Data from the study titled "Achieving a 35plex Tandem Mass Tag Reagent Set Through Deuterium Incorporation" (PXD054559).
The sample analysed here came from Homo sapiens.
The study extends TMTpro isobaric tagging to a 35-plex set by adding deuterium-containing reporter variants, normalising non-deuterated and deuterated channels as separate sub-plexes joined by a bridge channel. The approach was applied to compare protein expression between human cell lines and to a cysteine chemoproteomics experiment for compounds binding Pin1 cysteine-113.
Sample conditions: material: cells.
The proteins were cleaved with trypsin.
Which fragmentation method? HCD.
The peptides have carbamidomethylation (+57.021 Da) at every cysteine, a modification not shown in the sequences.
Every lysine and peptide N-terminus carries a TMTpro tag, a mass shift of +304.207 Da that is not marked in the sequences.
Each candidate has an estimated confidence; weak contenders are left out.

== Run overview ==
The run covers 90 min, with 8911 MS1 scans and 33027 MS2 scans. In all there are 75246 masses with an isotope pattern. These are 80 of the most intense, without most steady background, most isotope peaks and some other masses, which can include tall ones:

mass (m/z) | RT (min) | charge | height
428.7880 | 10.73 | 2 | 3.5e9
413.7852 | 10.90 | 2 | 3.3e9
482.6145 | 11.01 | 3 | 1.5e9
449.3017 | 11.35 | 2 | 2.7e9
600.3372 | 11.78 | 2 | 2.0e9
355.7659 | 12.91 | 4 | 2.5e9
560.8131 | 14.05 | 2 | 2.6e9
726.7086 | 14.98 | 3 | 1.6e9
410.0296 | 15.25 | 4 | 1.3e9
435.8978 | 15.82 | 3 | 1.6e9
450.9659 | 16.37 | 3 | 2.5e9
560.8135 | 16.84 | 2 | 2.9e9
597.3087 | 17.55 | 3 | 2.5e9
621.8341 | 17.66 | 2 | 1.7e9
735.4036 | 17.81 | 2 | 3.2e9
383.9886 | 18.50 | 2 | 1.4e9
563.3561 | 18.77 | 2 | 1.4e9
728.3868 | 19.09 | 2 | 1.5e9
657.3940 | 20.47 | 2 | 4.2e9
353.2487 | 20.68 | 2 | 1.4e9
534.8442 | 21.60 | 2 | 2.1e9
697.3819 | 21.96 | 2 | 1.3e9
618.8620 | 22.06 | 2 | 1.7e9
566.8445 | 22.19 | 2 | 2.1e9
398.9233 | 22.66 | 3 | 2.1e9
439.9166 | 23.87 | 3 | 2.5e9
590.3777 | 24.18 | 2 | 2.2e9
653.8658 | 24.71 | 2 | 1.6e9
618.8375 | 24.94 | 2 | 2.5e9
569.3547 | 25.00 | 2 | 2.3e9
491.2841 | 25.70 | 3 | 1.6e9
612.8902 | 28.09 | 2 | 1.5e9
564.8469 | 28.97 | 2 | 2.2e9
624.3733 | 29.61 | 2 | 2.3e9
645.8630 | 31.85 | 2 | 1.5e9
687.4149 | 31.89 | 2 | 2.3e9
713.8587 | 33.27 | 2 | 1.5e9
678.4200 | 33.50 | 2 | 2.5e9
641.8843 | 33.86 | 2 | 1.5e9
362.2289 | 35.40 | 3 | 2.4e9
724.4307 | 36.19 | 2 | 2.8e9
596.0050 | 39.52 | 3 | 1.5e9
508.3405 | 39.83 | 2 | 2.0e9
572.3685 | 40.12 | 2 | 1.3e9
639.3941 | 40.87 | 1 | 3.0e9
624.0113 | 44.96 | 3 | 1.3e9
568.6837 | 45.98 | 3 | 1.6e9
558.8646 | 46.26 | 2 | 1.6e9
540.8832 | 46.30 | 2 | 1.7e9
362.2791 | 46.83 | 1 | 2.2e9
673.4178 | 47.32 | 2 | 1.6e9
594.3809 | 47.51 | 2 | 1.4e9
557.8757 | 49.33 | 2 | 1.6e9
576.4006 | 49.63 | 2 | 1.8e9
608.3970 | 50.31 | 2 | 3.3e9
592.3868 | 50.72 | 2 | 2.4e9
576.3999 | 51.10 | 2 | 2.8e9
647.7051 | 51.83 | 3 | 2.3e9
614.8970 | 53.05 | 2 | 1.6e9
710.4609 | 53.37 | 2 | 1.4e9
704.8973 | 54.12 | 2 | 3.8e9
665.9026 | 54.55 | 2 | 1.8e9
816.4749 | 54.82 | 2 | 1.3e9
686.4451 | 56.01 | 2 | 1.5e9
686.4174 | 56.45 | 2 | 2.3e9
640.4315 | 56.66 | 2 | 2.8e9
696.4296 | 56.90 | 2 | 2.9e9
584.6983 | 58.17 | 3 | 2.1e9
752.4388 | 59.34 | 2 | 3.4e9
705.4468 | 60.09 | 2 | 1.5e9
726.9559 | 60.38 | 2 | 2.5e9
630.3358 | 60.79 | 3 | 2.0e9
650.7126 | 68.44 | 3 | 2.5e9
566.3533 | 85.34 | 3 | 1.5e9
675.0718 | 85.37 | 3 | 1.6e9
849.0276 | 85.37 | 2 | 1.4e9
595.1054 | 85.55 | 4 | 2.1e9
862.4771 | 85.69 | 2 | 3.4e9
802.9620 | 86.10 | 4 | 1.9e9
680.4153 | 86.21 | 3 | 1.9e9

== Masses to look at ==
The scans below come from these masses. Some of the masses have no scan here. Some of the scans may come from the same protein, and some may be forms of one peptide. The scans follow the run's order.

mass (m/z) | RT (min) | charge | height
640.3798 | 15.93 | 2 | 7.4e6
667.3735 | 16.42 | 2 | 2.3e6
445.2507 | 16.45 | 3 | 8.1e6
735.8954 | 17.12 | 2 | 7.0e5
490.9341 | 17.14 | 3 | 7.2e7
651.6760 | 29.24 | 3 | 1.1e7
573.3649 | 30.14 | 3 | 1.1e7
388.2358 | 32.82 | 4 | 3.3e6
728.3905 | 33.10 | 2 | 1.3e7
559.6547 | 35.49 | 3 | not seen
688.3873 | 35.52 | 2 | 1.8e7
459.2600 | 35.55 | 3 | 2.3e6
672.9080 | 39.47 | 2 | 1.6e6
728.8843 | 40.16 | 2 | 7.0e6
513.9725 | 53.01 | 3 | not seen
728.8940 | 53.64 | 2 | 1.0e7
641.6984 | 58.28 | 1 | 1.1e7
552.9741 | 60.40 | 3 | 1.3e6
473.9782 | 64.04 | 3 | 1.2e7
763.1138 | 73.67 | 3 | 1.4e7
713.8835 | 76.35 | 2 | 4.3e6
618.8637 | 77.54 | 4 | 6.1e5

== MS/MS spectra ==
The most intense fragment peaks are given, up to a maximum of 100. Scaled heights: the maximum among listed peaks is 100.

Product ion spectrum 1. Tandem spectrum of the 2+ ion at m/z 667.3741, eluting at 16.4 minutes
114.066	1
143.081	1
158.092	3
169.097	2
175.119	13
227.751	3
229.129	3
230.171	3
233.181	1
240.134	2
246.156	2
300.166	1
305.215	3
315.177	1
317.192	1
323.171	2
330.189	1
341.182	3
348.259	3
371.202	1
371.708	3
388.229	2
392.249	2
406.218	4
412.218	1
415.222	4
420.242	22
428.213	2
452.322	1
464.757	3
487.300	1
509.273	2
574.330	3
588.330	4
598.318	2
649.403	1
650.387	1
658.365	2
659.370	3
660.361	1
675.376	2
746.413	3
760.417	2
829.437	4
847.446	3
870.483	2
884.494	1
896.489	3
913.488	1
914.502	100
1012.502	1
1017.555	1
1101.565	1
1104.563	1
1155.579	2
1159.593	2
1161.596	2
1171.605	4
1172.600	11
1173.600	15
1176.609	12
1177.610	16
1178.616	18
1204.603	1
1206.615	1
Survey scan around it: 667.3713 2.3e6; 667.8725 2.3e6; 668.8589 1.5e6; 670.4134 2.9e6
Peptide: DPAATSVAAAR
Probability: 99%
From: Ubiquitin-conjugating enzyme E2 C (UBE2C, O00762)
Fragment annotation:
143.08 → int AA
158.09 → y1-NH3
169.10 → int PA
175.12 → y1
229.13 → y2-NH3
240.13 → int PAA
246.16 → y2
300.17 → y3-NH3
305.22 → tag ion
317.19 → y3
341.18 → int PAAT
371.20 → y4-NH3
388.23 → y4
392.25 → a1
420.24 → b1
428.21 → int PAATS
487.30 → y5
574.33 → y6
588.33 → b3
658.37 → prec-H2O²⁺
659.37 → b4
675.38 → y7
746.41 → y8
760.42 → b5
829.44 → b6-H2O
847.45 → b6
896.49 → y10-H2O
914.50 → y10
1017.56 → b8

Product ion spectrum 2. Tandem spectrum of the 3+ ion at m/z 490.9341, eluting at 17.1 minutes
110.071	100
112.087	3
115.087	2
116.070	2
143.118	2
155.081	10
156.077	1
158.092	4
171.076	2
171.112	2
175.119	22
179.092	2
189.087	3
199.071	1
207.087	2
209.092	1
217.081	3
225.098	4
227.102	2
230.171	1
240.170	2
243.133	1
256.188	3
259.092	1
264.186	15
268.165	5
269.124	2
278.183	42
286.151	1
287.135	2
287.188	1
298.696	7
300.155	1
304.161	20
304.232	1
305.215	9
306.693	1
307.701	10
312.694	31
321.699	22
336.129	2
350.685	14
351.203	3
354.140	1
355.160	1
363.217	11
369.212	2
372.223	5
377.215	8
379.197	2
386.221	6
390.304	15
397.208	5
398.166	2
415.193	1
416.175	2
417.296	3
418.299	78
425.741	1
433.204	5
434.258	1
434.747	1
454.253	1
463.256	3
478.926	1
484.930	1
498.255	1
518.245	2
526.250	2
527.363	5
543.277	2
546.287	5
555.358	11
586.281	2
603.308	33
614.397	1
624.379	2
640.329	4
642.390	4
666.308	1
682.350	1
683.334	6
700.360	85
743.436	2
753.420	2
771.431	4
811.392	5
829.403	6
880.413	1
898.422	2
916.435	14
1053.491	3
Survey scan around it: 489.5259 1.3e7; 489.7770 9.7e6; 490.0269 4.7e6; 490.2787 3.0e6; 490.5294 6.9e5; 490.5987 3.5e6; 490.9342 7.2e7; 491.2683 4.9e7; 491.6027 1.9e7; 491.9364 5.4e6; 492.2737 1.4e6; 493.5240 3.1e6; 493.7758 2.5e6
Peptide: LHSEPGLEER
Probability: 99%
From: Mitochondrial assembly of ribosomal large subunit protein 1 (MALSU1, Q96EH3)
Fragment annotation:
110.07 → imm. H
112.09 → imm. R-NH3
143.12 → int GL-CO
155.08 → int PG
158.09 → y1-NH3
171.11 → int GL
175.12 → y1
189.09 → int SE-CO
199.07 → int SE-H2O
207.09 → int HS-H2O
209.09 → int EP-H2O
217.08 → int SE
225.10 → int HS
227.10 → int EP
243.13 → int LE
259.09 → int EE
268.17 → int PGL
278.18 → b2²⁺
286.15 → y2-H2O
287.14 → y2-NH3
300.16 → int GLE
304.16 → y2
305.22 → tag ion
312.69 → b3-H2O²⁺
321.70 → b3²⁺
336.13 → int HSE-H2O
350.69 → y6²⁺
354.14 → int HSE
377.22 → b4-H2O²⁺
386.22 → b4²⁺
390.30 → a1
397.21 → int EPGL
415.19 → y3-H2O
416.18 → y3-NH3
418.30 → b1
425.74 → b5-H2O²⁺
433.20 → y3
434.75 → b5²⁺
454.25 → b6-H2O²⁺
463.26 → b6²⁺
484.93 → prec-H2O³⁺
518.25 → y9-H2O²⁺
526.25 → int PGLEE
527.36 → a2
546.29 → y4
555.36 → b2
586.28 → y5-NH3
603.31 → y5
614.40 → a3
624.38 → b3-H2O
642.39 → b3
682.35 → y6-H2O
683.33 → y6-NH3
700.36 → y6
743.44 → a4
753.42 → b4-H2O
771.43 → b4
811.39 → y7-H2O
829.40 → y7
898.42 → y8-H2O
916.44 → y8
1053.49 → y9

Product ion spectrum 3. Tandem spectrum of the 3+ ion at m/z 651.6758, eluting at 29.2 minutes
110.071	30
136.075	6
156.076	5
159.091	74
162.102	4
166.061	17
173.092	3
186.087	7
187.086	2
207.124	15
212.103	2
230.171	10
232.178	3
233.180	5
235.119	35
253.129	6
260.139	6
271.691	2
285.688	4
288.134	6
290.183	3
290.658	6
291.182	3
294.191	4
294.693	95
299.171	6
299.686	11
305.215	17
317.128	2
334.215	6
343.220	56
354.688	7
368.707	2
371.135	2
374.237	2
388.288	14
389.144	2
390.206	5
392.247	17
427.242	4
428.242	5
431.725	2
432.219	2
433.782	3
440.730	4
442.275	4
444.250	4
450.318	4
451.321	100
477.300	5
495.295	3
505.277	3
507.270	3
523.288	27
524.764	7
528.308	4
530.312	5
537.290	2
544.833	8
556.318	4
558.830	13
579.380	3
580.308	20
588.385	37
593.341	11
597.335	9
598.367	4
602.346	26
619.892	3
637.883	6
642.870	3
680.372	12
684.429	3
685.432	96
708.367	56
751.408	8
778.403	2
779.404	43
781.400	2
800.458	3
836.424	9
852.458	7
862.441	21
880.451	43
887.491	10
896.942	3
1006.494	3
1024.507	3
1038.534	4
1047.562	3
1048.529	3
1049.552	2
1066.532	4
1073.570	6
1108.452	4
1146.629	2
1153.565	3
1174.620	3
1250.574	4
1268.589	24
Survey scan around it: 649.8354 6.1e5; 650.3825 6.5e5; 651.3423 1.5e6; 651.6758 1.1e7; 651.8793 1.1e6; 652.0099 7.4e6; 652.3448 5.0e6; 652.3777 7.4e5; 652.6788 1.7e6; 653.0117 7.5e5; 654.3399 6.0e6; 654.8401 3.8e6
Peptide: SMGQATWSDPHK
Probability: 99%
From: L-xylulose reductase (DCXR, Q7Z4W1)
Fragment annotation:
110.07 → imm. H
159.09 → imm. W
173.09 → int AT
186.09 → int GQ
207.12 → int PH-CO
235.12 → int PH
260.14 → int TW-CO
288.13 → int TW
294.69 → y2²⁺
305.22 → tag ion
317.13 → int MGQ
343.22 → y3²⁺
371.14 → int WSD-H2O
389.14 → int WSD
392.25 → b1
444.25 → y5²⁺
451.32 → y1
495.30 → a2
505.28 → b2-H2O
523.29 → b2
537.29 → y6²⁺
580.31 → b3
588.39 → y2
680.37 → a4
685.43 → y3
708.37 → b4
751.41 → a5
779.40 → b5
800.46 → y4
852.46 → a6
862.44 → b6-H2O
880.45 → b6
887.49 → y5
1038.53 → a7
1048.53 → b7-H2O
1066.53 → b7
1073.57 → y6
1153.57 → b8
1174.62 → y7
1250.57 → b9-H2O
1268.59 → b9

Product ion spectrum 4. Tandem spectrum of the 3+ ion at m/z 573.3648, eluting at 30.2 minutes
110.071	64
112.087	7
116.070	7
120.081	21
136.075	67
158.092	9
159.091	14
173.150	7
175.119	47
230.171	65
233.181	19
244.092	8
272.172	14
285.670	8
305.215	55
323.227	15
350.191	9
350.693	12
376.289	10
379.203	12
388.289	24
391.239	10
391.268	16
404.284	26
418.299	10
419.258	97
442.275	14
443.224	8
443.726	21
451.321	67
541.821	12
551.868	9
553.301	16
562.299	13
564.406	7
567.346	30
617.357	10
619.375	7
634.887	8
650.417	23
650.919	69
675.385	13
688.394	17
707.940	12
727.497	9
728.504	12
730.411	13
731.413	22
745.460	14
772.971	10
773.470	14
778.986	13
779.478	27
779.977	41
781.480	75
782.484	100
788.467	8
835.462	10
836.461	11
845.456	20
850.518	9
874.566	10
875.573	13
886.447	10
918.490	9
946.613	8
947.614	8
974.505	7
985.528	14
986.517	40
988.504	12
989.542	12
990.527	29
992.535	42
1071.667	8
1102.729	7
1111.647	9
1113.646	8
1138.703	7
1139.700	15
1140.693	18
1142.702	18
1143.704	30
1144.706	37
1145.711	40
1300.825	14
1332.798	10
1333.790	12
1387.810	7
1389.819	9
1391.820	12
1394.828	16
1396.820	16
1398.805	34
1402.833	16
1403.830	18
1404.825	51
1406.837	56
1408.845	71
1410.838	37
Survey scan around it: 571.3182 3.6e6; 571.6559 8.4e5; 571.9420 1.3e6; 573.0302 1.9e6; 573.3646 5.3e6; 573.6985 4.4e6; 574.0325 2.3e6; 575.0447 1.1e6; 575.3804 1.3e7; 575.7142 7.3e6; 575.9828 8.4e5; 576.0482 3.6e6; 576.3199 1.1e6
Peptide: NPTAFKK
Probability: 90%
From: Ubiquitin-conjugating enzyme E2 C (UBE2C, O00762)
Fragment annotation:
120.08 → imm. F
305.22 → tag ion
419.26 → b1
451.32 → y1
617.36 → b3
650.42 → y6²⁺
688.39 → b4
835.46 → b5

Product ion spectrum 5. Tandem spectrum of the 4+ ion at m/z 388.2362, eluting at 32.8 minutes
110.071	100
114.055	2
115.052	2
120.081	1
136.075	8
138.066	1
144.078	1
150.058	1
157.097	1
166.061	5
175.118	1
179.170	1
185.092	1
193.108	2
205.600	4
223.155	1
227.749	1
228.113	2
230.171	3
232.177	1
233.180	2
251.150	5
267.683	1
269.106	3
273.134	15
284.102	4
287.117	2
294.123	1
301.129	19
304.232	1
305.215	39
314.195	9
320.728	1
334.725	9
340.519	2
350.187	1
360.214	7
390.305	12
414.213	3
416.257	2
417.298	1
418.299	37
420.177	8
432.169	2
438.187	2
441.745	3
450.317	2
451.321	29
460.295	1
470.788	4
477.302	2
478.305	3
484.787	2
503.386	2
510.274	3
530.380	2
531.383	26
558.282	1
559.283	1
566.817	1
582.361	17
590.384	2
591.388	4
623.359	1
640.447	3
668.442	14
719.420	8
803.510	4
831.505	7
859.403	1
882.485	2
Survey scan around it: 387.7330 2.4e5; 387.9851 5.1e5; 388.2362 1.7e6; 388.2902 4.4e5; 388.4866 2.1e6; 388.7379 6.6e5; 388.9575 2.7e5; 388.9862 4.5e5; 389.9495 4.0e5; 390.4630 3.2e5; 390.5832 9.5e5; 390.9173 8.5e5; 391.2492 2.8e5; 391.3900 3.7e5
Peptide: LLHYHMK
Probability: 99%
From: PHD finger protein 20 (PHF20, Q9BVI0)
Fragment annotation:
110.07 → imm. H
136.08 → imm. Y
223.16 → int LH-CO
251.15 → int LH
269.11 → int HM
273.13 → int HY-CO
301.13 → int HY
305.22 → tag ion
334.73 → b3²⁺
340.52 → y5³⁺
360.21 → y3²⁺
390.31 → a1
414.21 → int LHY
416.26 → b4²⁺
418.30 → b1
432.17 → int YHM
438.19 → int HYH
441.75 → y4²⁺
451.32 → y1
484.79 → b5²⁺
503.39 → a2
510.27 → y5²⁺
531.38 → b2
566.82 → y6²⁺
582.36 → y2
640.45 → a3
668.44 → b3
719.42 → y3
803.51 → a4
831.51 → b4
882.49 → y4

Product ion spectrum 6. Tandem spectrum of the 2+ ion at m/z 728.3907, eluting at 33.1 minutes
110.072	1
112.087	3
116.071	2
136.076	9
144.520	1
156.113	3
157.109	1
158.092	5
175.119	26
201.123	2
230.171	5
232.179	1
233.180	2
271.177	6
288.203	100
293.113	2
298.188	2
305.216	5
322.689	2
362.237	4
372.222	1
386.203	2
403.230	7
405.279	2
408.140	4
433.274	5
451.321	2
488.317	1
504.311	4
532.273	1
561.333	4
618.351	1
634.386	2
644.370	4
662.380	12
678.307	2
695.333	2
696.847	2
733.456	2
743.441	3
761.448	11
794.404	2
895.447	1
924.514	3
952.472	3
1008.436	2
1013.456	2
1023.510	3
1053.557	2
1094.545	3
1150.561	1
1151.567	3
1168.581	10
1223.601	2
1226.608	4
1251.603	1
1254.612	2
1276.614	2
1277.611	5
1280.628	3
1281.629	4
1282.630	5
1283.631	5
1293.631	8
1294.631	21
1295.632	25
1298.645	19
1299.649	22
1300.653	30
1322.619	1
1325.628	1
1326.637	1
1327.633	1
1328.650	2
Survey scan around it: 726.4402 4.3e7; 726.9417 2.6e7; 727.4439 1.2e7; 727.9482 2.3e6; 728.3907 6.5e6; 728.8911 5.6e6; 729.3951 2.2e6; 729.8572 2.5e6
Peptide: GAAGTVYEDLR
Probability: 99%
From: Ubiquitin-conjugating enzyme E2 C (UBE2C, O00762)
Fragment annotation:
112.09 → imm. R-NH3
136.08 → imm. Y
157.11 → y1-H2O
158.09 → y1-NH3
175.12 → y1
201.12 → int TV
271.18 → y2-NH3
288.20 → y2
293.11 → int YE
305.22 → tag ion
362.24 → b1
386.20 → y3-NH3
403.23 → y3
405.28 → a2
408.14 → int YED
433.27 → b2
504.31 → b3
532.27 → y4
561.33 → b4
634.39 → a5
644.37 → b5-H2O
662.38 → b5
678.31 → y5-NH3
695.33 → y5
733.46 → a6
743.44 → b6-H2O
761.45 → b6
794.40 → y6
895.45 → y7
924.51 → b7
952.47 → y8
1023.51 → y9
1053.56 → b8
1094.55 → y10
1150.56 → b9-H2O
1168.58 → b9

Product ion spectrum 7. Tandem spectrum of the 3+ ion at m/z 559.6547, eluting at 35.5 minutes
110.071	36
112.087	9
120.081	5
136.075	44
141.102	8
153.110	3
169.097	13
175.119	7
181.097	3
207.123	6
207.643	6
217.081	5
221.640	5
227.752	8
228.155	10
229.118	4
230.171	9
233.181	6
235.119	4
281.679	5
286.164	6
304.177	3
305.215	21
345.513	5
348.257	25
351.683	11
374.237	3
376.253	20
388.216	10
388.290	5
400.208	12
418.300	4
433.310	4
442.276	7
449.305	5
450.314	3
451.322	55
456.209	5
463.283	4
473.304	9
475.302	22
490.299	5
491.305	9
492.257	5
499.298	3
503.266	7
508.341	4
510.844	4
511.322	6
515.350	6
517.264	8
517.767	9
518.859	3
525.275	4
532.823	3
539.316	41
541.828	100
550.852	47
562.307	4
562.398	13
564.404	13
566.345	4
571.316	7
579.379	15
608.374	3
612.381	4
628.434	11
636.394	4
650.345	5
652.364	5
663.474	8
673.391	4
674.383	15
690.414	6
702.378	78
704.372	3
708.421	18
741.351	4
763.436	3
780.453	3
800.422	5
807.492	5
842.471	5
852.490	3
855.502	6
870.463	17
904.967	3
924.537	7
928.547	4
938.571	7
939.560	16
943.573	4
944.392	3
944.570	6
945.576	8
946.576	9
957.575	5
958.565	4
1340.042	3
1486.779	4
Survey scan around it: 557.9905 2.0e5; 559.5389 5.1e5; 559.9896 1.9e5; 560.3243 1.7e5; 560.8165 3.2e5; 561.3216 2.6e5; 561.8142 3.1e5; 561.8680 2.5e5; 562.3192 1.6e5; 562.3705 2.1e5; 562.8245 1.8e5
Peptide: AYYPAVEQK
Probability: 95%
From: PHD finger protein 20 (PHF20, Q9BVI0)
Fragment annotation:
136.08 → imm. Y
281.68 → y2-NH3²⁺
305.22 → tag ion
348.26 → a1
376.25 → b1
433.31 → y1-H2O
451.32 → y1
511.32 → a2
539.32 → b2
579.38 → y2
674.38 → a3
690.41 → y3-H2O
702.38 → b3
708.42 → y3
807.49 → y4
842.47 → a5
870.46 → b5
957.58 → y6-H2O
958.57 → y6-NH3

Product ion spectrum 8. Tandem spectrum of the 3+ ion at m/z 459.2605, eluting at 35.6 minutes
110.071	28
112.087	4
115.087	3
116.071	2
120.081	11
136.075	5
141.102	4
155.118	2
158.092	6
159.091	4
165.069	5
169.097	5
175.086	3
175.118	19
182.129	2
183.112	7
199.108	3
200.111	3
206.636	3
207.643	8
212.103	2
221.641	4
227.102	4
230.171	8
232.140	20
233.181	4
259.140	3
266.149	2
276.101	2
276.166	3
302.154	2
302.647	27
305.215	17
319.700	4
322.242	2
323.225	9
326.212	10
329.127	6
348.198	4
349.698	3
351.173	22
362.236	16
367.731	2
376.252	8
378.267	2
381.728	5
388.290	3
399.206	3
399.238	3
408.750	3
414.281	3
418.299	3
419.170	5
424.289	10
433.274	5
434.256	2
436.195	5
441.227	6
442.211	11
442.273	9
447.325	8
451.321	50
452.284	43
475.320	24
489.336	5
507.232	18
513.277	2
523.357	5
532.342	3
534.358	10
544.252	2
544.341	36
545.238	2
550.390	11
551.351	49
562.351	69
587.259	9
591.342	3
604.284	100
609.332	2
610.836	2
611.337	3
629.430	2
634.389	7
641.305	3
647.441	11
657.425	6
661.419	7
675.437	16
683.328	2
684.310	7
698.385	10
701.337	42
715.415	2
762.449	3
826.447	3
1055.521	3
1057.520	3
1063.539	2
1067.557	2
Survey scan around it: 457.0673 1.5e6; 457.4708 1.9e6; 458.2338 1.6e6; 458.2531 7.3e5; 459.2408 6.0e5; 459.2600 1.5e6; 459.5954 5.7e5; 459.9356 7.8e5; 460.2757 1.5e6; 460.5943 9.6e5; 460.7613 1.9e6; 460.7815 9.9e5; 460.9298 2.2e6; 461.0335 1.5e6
Peptide: GLSLPPACTR
Probability: 99%
From: Creatine kinase U-type, mitochondrial (CKMT1A, P12532) (or a close relative)
Fragment annotation:
112.09 → imm. R-NH3
141.10 → int PA-CO
158.09 → y1-NH3
169.10 → int PA
175.12 → y1
259.14 → y2-NH3
266.15 → int PPA
276.17 → y2
302.65 → y5²⁺
305.22 → tag ion
329.13 → int PAC
351.17 → y6²⁺
362.24 → b1
399.21 → y7-NH3²⁺
419.17 → y3-NH3
436.20 → y3
447.33 → a2
475.32 → b2
507.23 → y4
534.36 → a3
544.34 → b3-H2O
562.35 → b3
587.26 → y5-NH3
604.28 → y5
647.44 → a4
657.43 → b4-H2O
675.44 → b4
683.33 → y6-H2O
684.31 → y6-NH3
701.34 → y6

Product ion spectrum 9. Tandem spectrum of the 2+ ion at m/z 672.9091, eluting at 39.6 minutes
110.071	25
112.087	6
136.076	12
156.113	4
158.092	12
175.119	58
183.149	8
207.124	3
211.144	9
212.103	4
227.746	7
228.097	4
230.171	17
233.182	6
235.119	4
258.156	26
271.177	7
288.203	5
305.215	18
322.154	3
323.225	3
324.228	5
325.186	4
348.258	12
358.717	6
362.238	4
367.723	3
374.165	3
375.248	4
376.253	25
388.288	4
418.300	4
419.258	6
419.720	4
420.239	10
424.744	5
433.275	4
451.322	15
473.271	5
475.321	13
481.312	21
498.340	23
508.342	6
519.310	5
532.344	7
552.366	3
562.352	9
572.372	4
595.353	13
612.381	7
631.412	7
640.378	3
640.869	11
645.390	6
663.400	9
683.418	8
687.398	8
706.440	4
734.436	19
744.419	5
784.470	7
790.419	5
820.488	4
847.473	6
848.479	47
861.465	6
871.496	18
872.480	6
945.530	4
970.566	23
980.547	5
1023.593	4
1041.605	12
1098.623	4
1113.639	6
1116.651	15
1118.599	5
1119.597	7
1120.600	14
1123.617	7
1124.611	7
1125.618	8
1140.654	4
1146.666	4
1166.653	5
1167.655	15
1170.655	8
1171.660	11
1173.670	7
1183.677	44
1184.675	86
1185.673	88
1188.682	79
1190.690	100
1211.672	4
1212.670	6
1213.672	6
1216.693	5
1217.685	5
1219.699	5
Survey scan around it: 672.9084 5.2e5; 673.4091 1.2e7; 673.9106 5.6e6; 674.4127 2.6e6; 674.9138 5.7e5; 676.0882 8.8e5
Peptide: AVGPSLDLLR
Probability: 90%
From: Protein FAM151A (FAM151A, Q8WW52)
Fragment annotation:
112.09 → imm. R-NH3
158.09 → y1-NH3
175.12 → y1
271.18 → y2-NH3
288.20 → y2
305.22 → tag ion
348.26 → a1
358.72 → y6²⁺
376.25 → b1
475.32 → b2
532.34 → b3
612.38 → y5-NH3
Likely interfering peptide: AVSTANPLLR (2+, m/z 673.41): y4 498.34, b3 562.35, b4 663.40, y6 683.42, b5 734.44, y7 784.47, b6 848.48, y8 871.50, b7 945.53, y9 970.57

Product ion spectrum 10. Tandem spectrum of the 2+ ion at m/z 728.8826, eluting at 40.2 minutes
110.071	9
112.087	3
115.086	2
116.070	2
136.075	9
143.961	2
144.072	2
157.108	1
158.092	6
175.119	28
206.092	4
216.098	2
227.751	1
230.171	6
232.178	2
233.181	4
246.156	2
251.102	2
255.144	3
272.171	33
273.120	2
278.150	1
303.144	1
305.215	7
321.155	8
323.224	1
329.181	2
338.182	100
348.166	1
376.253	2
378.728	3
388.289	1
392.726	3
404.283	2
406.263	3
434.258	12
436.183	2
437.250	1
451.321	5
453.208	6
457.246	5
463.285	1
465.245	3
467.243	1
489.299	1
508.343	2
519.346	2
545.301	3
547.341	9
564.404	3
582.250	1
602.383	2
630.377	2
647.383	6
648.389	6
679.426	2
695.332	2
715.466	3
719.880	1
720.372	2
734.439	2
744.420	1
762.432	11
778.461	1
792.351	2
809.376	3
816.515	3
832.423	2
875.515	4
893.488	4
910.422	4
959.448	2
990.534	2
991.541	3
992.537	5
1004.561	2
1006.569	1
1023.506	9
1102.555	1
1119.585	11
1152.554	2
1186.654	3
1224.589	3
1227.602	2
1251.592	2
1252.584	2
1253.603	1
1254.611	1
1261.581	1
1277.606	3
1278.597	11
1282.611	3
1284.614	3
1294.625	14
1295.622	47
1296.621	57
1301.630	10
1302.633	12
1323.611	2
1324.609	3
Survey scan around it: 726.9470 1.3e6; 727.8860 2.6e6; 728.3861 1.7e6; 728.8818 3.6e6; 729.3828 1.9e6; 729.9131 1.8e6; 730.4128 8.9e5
Peptide: EITNLEDYR
Probability: 99%
From: Acidic leucine-rich nuclear phosphoprotein 32 family member E (ANP32E, Q9BTT0)
Fragment annotation:
112.09 → imm. R-NH3
136.08 → imm. Y
157.11 → y1-H2O
158.09 → y1-NH3
175.12 → y1
216.10 → int TN
305.22 → tag ion
321.16 → y2-NH3
329.18 → int ITN
338.18 → y2
348.17 → y5²⁺
406.26 → a1
434.26 → b1
436.18 → y3-NH3
453.21 → y3
519.35 → a2
547.34 → b2
582.25 → y4
630.38 → b3-H2O
648.39 → b3
695.33 → y5
719.88 → prec-H2O²⁺
720.37 → prec-NH3²⁺
734.44 → a4
744.42 → b4-H2O
762.43 → b4
792.35 → y6-NH3
809.38 → y6
875.52 → b5
910.42 → y7
1004.56 → b6
1023.51 → y8
1102.56 → b7-NH3
1119.59 → b7

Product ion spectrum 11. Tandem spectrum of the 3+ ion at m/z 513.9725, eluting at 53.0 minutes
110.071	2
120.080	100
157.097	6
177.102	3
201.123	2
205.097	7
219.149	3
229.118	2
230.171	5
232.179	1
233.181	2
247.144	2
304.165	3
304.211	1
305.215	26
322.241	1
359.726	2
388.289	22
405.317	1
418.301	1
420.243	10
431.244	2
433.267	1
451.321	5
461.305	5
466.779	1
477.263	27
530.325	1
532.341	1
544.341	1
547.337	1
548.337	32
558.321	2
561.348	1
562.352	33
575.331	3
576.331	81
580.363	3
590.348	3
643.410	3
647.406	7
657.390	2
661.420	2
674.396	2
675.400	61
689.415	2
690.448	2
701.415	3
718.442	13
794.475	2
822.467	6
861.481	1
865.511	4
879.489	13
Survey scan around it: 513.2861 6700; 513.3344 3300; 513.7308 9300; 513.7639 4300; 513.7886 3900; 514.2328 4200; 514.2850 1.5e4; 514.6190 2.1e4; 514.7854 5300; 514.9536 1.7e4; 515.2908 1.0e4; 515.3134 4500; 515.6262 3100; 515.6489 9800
Peptide: DGVVFGVE[-18.0106]K
Probability: 90%
From: Proteasome subunit alpha type-3 (PSMA3, P25788)
Fragment annotation:
120.08 → imm. F
157.10 → int GV
177.10 → int FG-CO
205.10 → int FG
219.15 → int VF-CO
247.14 → int VF
304.17 → int VFG
305.22 → tag ion
359.73 → y4²⁺
420.24 → b1
451.32 → y1
477.26 → b2
544.34 → y2-H2O
548.34 → a3
558.32 → b3-H2O
562.35 → y2
576.33 → b3
643.41 → y3-H2O
647.41 → a4
657.39 → b4-H2O
661.42 → y3
675.40 → b4
701.42 → y4-NH3
718.44 → y4
794.48 → a5
822.47 → b5
861.48 → b6-H2O
865.51 → y5
879.49 → b6

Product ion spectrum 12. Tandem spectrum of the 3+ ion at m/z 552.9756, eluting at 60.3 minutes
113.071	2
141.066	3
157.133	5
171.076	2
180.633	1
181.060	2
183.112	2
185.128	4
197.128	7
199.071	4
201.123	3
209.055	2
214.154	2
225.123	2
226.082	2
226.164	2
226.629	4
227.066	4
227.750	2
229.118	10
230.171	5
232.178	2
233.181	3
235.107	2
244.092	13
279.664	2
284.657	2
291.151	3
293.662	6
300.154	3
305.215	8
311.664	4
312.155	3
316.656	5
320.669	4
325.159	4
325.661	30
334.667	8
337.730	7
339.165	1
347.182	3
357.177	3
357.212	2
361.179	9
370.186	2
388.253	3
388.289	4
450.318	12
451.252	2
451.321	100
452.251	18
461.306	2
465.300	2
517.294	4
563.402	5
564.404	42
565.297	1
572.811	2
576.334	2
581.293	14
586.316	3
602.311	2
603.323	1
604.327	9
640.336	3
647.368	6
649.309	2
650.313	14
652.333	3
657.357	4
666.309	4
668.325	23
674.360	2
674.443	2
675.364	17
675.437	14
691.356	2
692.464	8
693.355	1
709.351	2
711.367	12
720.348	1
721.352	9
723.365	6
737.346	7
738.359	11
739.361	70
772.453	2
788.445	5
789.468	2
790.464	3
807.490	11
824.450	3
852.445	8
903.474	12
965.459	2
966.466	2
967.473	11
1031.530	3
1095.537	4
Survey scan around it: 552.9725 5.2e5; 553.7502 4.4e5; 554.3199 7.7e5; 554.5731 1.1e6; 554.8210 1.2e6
Peptide: M[+15.9949]TADGAPELK
Probability: 40%
From: Tubulin polyglutamylase TTLL5 (TTLL5, Q6EMB2), if the peptide is right
Fragment annotation:
226.16 → y1²⁺
244.09 → int ADG
305.22 → tag ion
451.32 → y1
452.25 → b1
517.29 → y7²⁺
564.40 → y2
675.36 → b4-CH4SO
675.44 → y3-H2O
711.37 → a4
721.35 → b4-H2O
739.36 → b4
Likely interfering peptide: M[+15.9949]ESALDQLK (3+, m/z 553.65): b2 581.29, b3 668.33, y3 692.46, y4 807.49, b5 852.45, b6 967.47, b7 1095.54

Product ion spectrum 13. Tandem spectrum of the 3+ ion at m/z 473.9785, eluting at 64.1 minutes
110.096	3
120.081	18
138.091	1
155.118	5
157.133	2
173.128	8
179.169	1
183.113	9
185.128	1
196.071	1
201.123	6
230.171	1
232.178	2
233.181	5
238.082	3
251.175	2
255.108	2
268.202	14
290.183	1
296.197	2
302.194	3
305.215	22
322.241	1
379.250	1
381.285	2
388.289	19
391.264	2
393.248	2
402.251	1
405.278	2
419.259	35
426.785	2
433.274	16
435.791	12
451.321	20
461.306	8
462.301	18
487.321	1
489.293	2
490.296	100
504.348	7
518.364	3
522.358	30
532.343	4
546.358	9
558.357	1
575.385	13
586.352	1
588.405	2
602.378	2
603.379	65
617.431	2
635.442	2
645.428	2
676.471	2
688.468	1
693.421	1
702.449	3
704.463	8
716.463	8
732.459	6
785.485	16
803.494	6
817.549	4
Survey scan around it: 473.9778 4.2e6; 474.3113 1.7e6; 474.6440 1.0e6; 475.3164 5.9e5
Peptide: NALLS[-18.0106]LAK
Probability: 80%
From: Annexin A1 (ANXA1, P04083), if the peptide is right
Fragment annotation:
155.12 → int LS[-18.0106]-CO
157.13 → int AL-CO
183.11 → int LS[-18.0106]
185.13 → int AL
296.20 → int LLS[-18.0106]
305.22 → tag ion
391.26 → a1
419.26 → b1
451.32 → y1
462.30 → a2
490.30 → b2
504.35 → y2-H2O
522.36 → y2
575.39 → a3
586.35 → b3-NH3
603.38 → b3
617.43 → y3-H2O
635.44 → y3
688.47 → a4
704.46 → y4
716.46 → b4
785.49 → b5
817.55 → y5

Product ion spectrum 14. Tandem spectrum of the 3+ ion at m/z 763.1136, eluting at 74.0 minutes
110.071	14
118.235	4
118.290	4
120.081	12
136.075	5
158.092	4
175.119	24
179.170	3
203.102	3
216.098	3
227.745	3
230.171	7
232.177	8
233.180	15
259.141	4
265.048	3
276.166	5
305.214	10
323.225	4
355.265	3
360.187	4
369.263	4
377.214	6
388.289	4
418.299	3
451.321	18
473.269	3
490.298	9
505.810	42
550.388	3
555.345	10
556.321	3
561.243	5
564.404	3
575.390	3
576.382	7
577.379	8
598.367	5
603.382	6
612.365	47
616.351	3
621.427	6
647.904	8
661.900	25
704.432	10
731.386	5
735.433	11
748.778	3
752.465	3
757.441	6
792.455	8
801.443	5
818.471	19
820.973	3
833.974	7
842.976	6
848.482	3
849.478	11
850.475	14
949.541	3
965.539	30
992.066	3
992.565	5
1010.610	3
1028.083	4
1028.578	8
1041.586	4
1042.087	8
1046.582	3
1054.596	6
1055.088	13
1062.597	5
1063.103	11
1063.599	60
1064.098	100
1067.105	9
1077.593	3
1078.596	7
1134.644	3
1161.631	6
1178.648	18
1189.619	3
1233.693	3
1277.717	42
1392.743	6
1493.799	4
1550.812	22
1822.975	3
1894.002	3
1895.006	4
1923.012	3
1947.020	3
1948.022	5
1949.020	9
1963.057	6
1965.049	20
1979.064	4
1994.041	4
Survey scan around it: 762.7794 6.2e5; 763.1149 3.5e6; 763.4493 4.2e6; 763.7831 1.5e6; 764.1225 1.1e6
Peptide: KGTDVNVFNTILTTR
Probability: 99%
From: Annexin A1 (ANXA1, P04083)
Fragment annotation:
120.08 → imm. F
158.09 → y1-NH3
175.12 → y1
203.10 → int TT
216.10 → int NT
259.14 → y2-NH3
276.17 → y2
305.21 → tag ion
360.19 → y3-NH3
369.26 → b1²⁺
377.21 → y3
473.27 → y4-NH3
490.30 → y4
505.81 → b4²⁺
555.35 → b5²⁺
603.38 → y5
612.37 → b6²⁺
661.90 → b7²⁺
704.43 → y6
735.43 → b8²⁺
757.44 → prec-NH3³⁺
792.46 → b9²⁺
801.44 → y7-NH3
818.47 → y7
833.97 → b10-H2O²⁺
842.98 → b10²⁺
965.54 → y8
1010.61 → b4
1161.63 → y10-NH3
1178.65 → y10
1277.72 → y11
1392.74 → y12
1493.80 → y13
1550.81 → y14

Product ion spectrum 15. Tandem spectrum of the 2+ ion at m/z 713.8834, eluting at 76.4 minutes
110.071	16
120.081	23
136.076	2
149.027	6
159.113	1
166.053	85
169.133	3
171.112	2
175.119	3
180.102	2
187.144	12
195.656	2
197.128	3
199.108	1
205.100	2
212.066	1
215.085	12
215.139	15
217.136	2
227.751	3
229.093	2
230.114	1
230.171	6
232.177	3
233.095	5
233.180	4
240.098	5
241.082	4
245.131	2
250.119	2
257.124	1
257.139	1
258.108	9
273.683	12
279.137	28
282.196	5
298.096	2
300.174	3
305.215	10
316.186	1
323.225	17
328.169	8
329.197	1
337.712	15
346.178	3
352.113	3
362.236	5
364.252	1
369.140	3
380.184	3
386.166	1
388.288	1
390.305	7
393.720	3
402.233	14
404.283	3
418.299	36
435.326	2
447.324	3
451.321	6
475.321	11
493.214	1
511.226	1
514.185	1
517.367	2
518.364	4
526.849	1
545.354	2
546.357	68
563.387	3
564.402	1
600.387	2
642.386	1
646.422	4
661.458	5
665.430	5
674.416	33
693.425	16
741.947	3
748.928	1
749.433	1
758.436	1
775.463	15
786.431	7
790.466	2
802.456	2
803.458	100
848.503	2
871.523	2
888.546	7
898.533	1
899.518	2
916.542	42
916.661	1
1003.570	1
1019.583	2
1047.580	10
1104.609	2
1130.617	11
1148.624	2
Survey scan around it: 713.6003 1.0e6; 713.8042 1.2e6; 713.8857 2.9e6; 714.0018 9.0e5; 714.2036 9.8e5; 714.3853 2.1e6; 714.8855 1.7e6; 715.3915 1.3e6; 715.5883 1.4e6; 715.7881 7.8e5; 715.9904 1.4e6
Peptide: LQQELMTLM[+15.9949]
Probability: 99%
From: Ubiquitin-conjugating enzyme E2 C (UBE2C, O00762)
Fragment annotation:
166.05 → y1
205.10 → int MT-CO
215.09 → int MT-H2O
215.14 → y2-CH4SO
217.14 → int LM-CO
230.11 → int QE-CO
233.10 → int MT
240.10 → int QE-H2O
245.13 → int LM
257.12 → int QQ
258.11 → int QE
279.14 → y2
305.22 → tag ion
316.19 → y3-CH4SO
328.17 → int LMT-H2O
346.18 → int LMT
380.18 → y3
386.17 → int QQE
390.31 → a1
418.30 → b1
493.21 → y4-H2O
511.23 → y4
518.36 → a2
546.36 → b2
646.42 → a3
674.42 → b3
775.46 → a4
786.43 → b4-NH3
803.46 → b4
888.55 → a5
898.53 → b5-H2O
899.52 → b5-NH3
916.54 → b5
1019.58 → a6
1047.58 → b6
1130.62 → b7-H2O
1148.62 → b7

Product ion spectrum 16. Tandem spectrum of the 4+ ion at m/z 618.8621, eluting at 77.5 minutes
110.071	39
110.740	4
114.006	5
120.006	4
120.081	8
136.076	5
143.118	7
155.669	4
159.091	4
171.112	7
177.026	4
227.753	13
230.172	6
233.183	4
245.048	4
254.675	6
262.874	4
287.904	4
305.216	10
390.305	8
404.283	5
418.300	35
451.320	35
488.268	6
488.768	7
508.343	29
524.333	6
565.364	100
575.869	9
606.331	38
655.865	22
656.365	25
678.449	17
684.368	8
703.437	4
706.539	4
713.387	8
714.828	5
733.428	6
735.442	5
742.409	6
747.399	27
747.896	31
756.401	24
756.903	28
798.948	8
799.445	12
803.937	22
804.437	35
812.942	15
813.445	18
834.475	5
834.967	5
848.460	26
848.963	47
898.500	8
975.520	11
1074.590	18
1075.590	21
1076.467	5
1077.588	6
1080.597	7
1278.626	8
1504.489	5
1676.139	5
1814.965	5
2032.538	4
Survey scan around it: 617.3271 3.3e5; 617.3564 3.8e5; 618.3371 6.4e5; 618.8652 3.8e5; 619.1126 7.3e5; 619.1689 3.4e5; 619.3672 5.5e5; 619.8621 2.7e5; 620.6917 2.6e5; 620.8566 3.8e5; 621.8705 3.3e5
Peptide: IPSMNQVHVGGSLAVLGGK
Probability: 99%
From: Kelch-like protein 21 (KLHL21, Q9UJP4)
Fragment annotation:
110.07 → imm. H
143.12 → int AV-CO
171.11 → int AV
254.68 → y2²⁺
305.22 → tag ion
390.31 → a1
418.30 → b1
451.32 → y1
508.34 → y2
565.36 → y3
606.33 → b8²⁺
655.87 → b9²⁺
656.37 → b9²⁺+i
678.45 → y4
684.37 → b10²⁺
733.43 → b4
747.40 → b12-H2O²⁺
747.90 → b12-NH3²⁺
756.40 → b12²⁺
756.90 → b12²⁺+i
803.94 → b13-H2O²⁺
804.44 → b13-NH3²⁺
812.94 → b13²⁺
813.45 → b13²⁺+i
848.46 → b14²⁺
848.96 → b14²⁺+i
975.52 → b6
1074.59 → b7
1075.59 → b7+i

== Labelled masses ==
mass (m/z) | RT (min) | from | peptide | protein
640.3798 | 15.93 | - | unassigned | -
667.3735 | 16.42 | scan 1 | DPAATSVAAAR | UBE2C
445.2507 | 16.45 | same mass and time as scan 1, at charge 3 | DPAATSVAAAR | UBE2C
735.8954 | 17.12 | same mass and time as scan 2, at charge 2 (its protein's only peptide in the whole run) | LHSEPGLEER | MALSU1 (rests on one peptide)
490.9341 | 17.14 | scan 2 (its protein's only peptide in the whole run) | LHSEPGLEER | MALSU1 (rests on one peptide)
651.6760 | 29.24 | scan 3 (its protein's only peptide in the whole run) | SMGQATWSDPHK | DCXR (rests on one peptide)
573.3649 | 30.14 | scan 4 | NPTAFKK | UBE2C
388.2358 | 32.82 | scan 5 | LLHYHMK | PHF20
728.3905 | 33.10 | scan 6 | GAAGTVYEDLR | UBE2C
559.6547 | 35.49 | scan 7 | AYYPAVEQK | PHF20
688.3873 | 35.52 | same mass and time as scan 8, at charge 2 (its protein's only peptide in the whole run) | GLSLPPACTR | CKMT1A (or a close relative) (rests on one peptide)
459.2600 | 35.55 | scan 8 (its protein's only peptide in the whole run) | GLSLPPACTR | CKMT1A (or a close relative) (rests on one peptide)
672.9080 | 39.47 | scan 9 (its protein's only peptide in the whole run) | AVGPSLDLLR | FAM151A (rests on one peptide)
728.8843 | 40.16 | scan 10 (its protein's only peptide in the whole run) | EITNLEDYR | ANP32E (rests on one peptide)
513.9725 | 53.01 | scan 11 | DGVVFGVE[-18.0106]K | PSMA3
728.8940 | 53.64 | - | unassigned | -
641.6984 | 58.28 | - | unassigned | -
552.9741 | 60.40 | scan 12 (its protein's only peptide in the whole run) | M[+15.9949]TADGAPELK (only a guess) | TTLL5, if the peptide is right (rests on one peptide)
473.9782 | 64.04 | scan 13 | NALLS[-18.0106]LAK (uncertain) | ANXA1, if the peptide is right
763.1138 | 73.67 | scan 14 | KGTDVNVFNTILTTR | ANXA1
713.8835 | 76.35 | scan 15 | LQQELMTLM[+15.9949] | UBE2C
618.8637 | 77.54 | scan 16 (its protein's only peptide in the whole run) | IPSMNQVHVGGSLAVLGGK | KLHL21 (rests on one peptide)

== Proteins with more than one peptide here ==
- Scans 1, 4, 6 and 15: 4 peptides of Ubiquitin-conjugating enzyme E2 C (UBE2C, O00762). These scans cover residues 7-17, 35-43, 68-78 and 158-164 of its 179 residues.
- Scans 5 and 7: 2 peptides of PHD finger protein 20 (PHF20, Q9BVI0). These scans cover residues 468-474 and 846-854 of its 1012 residues.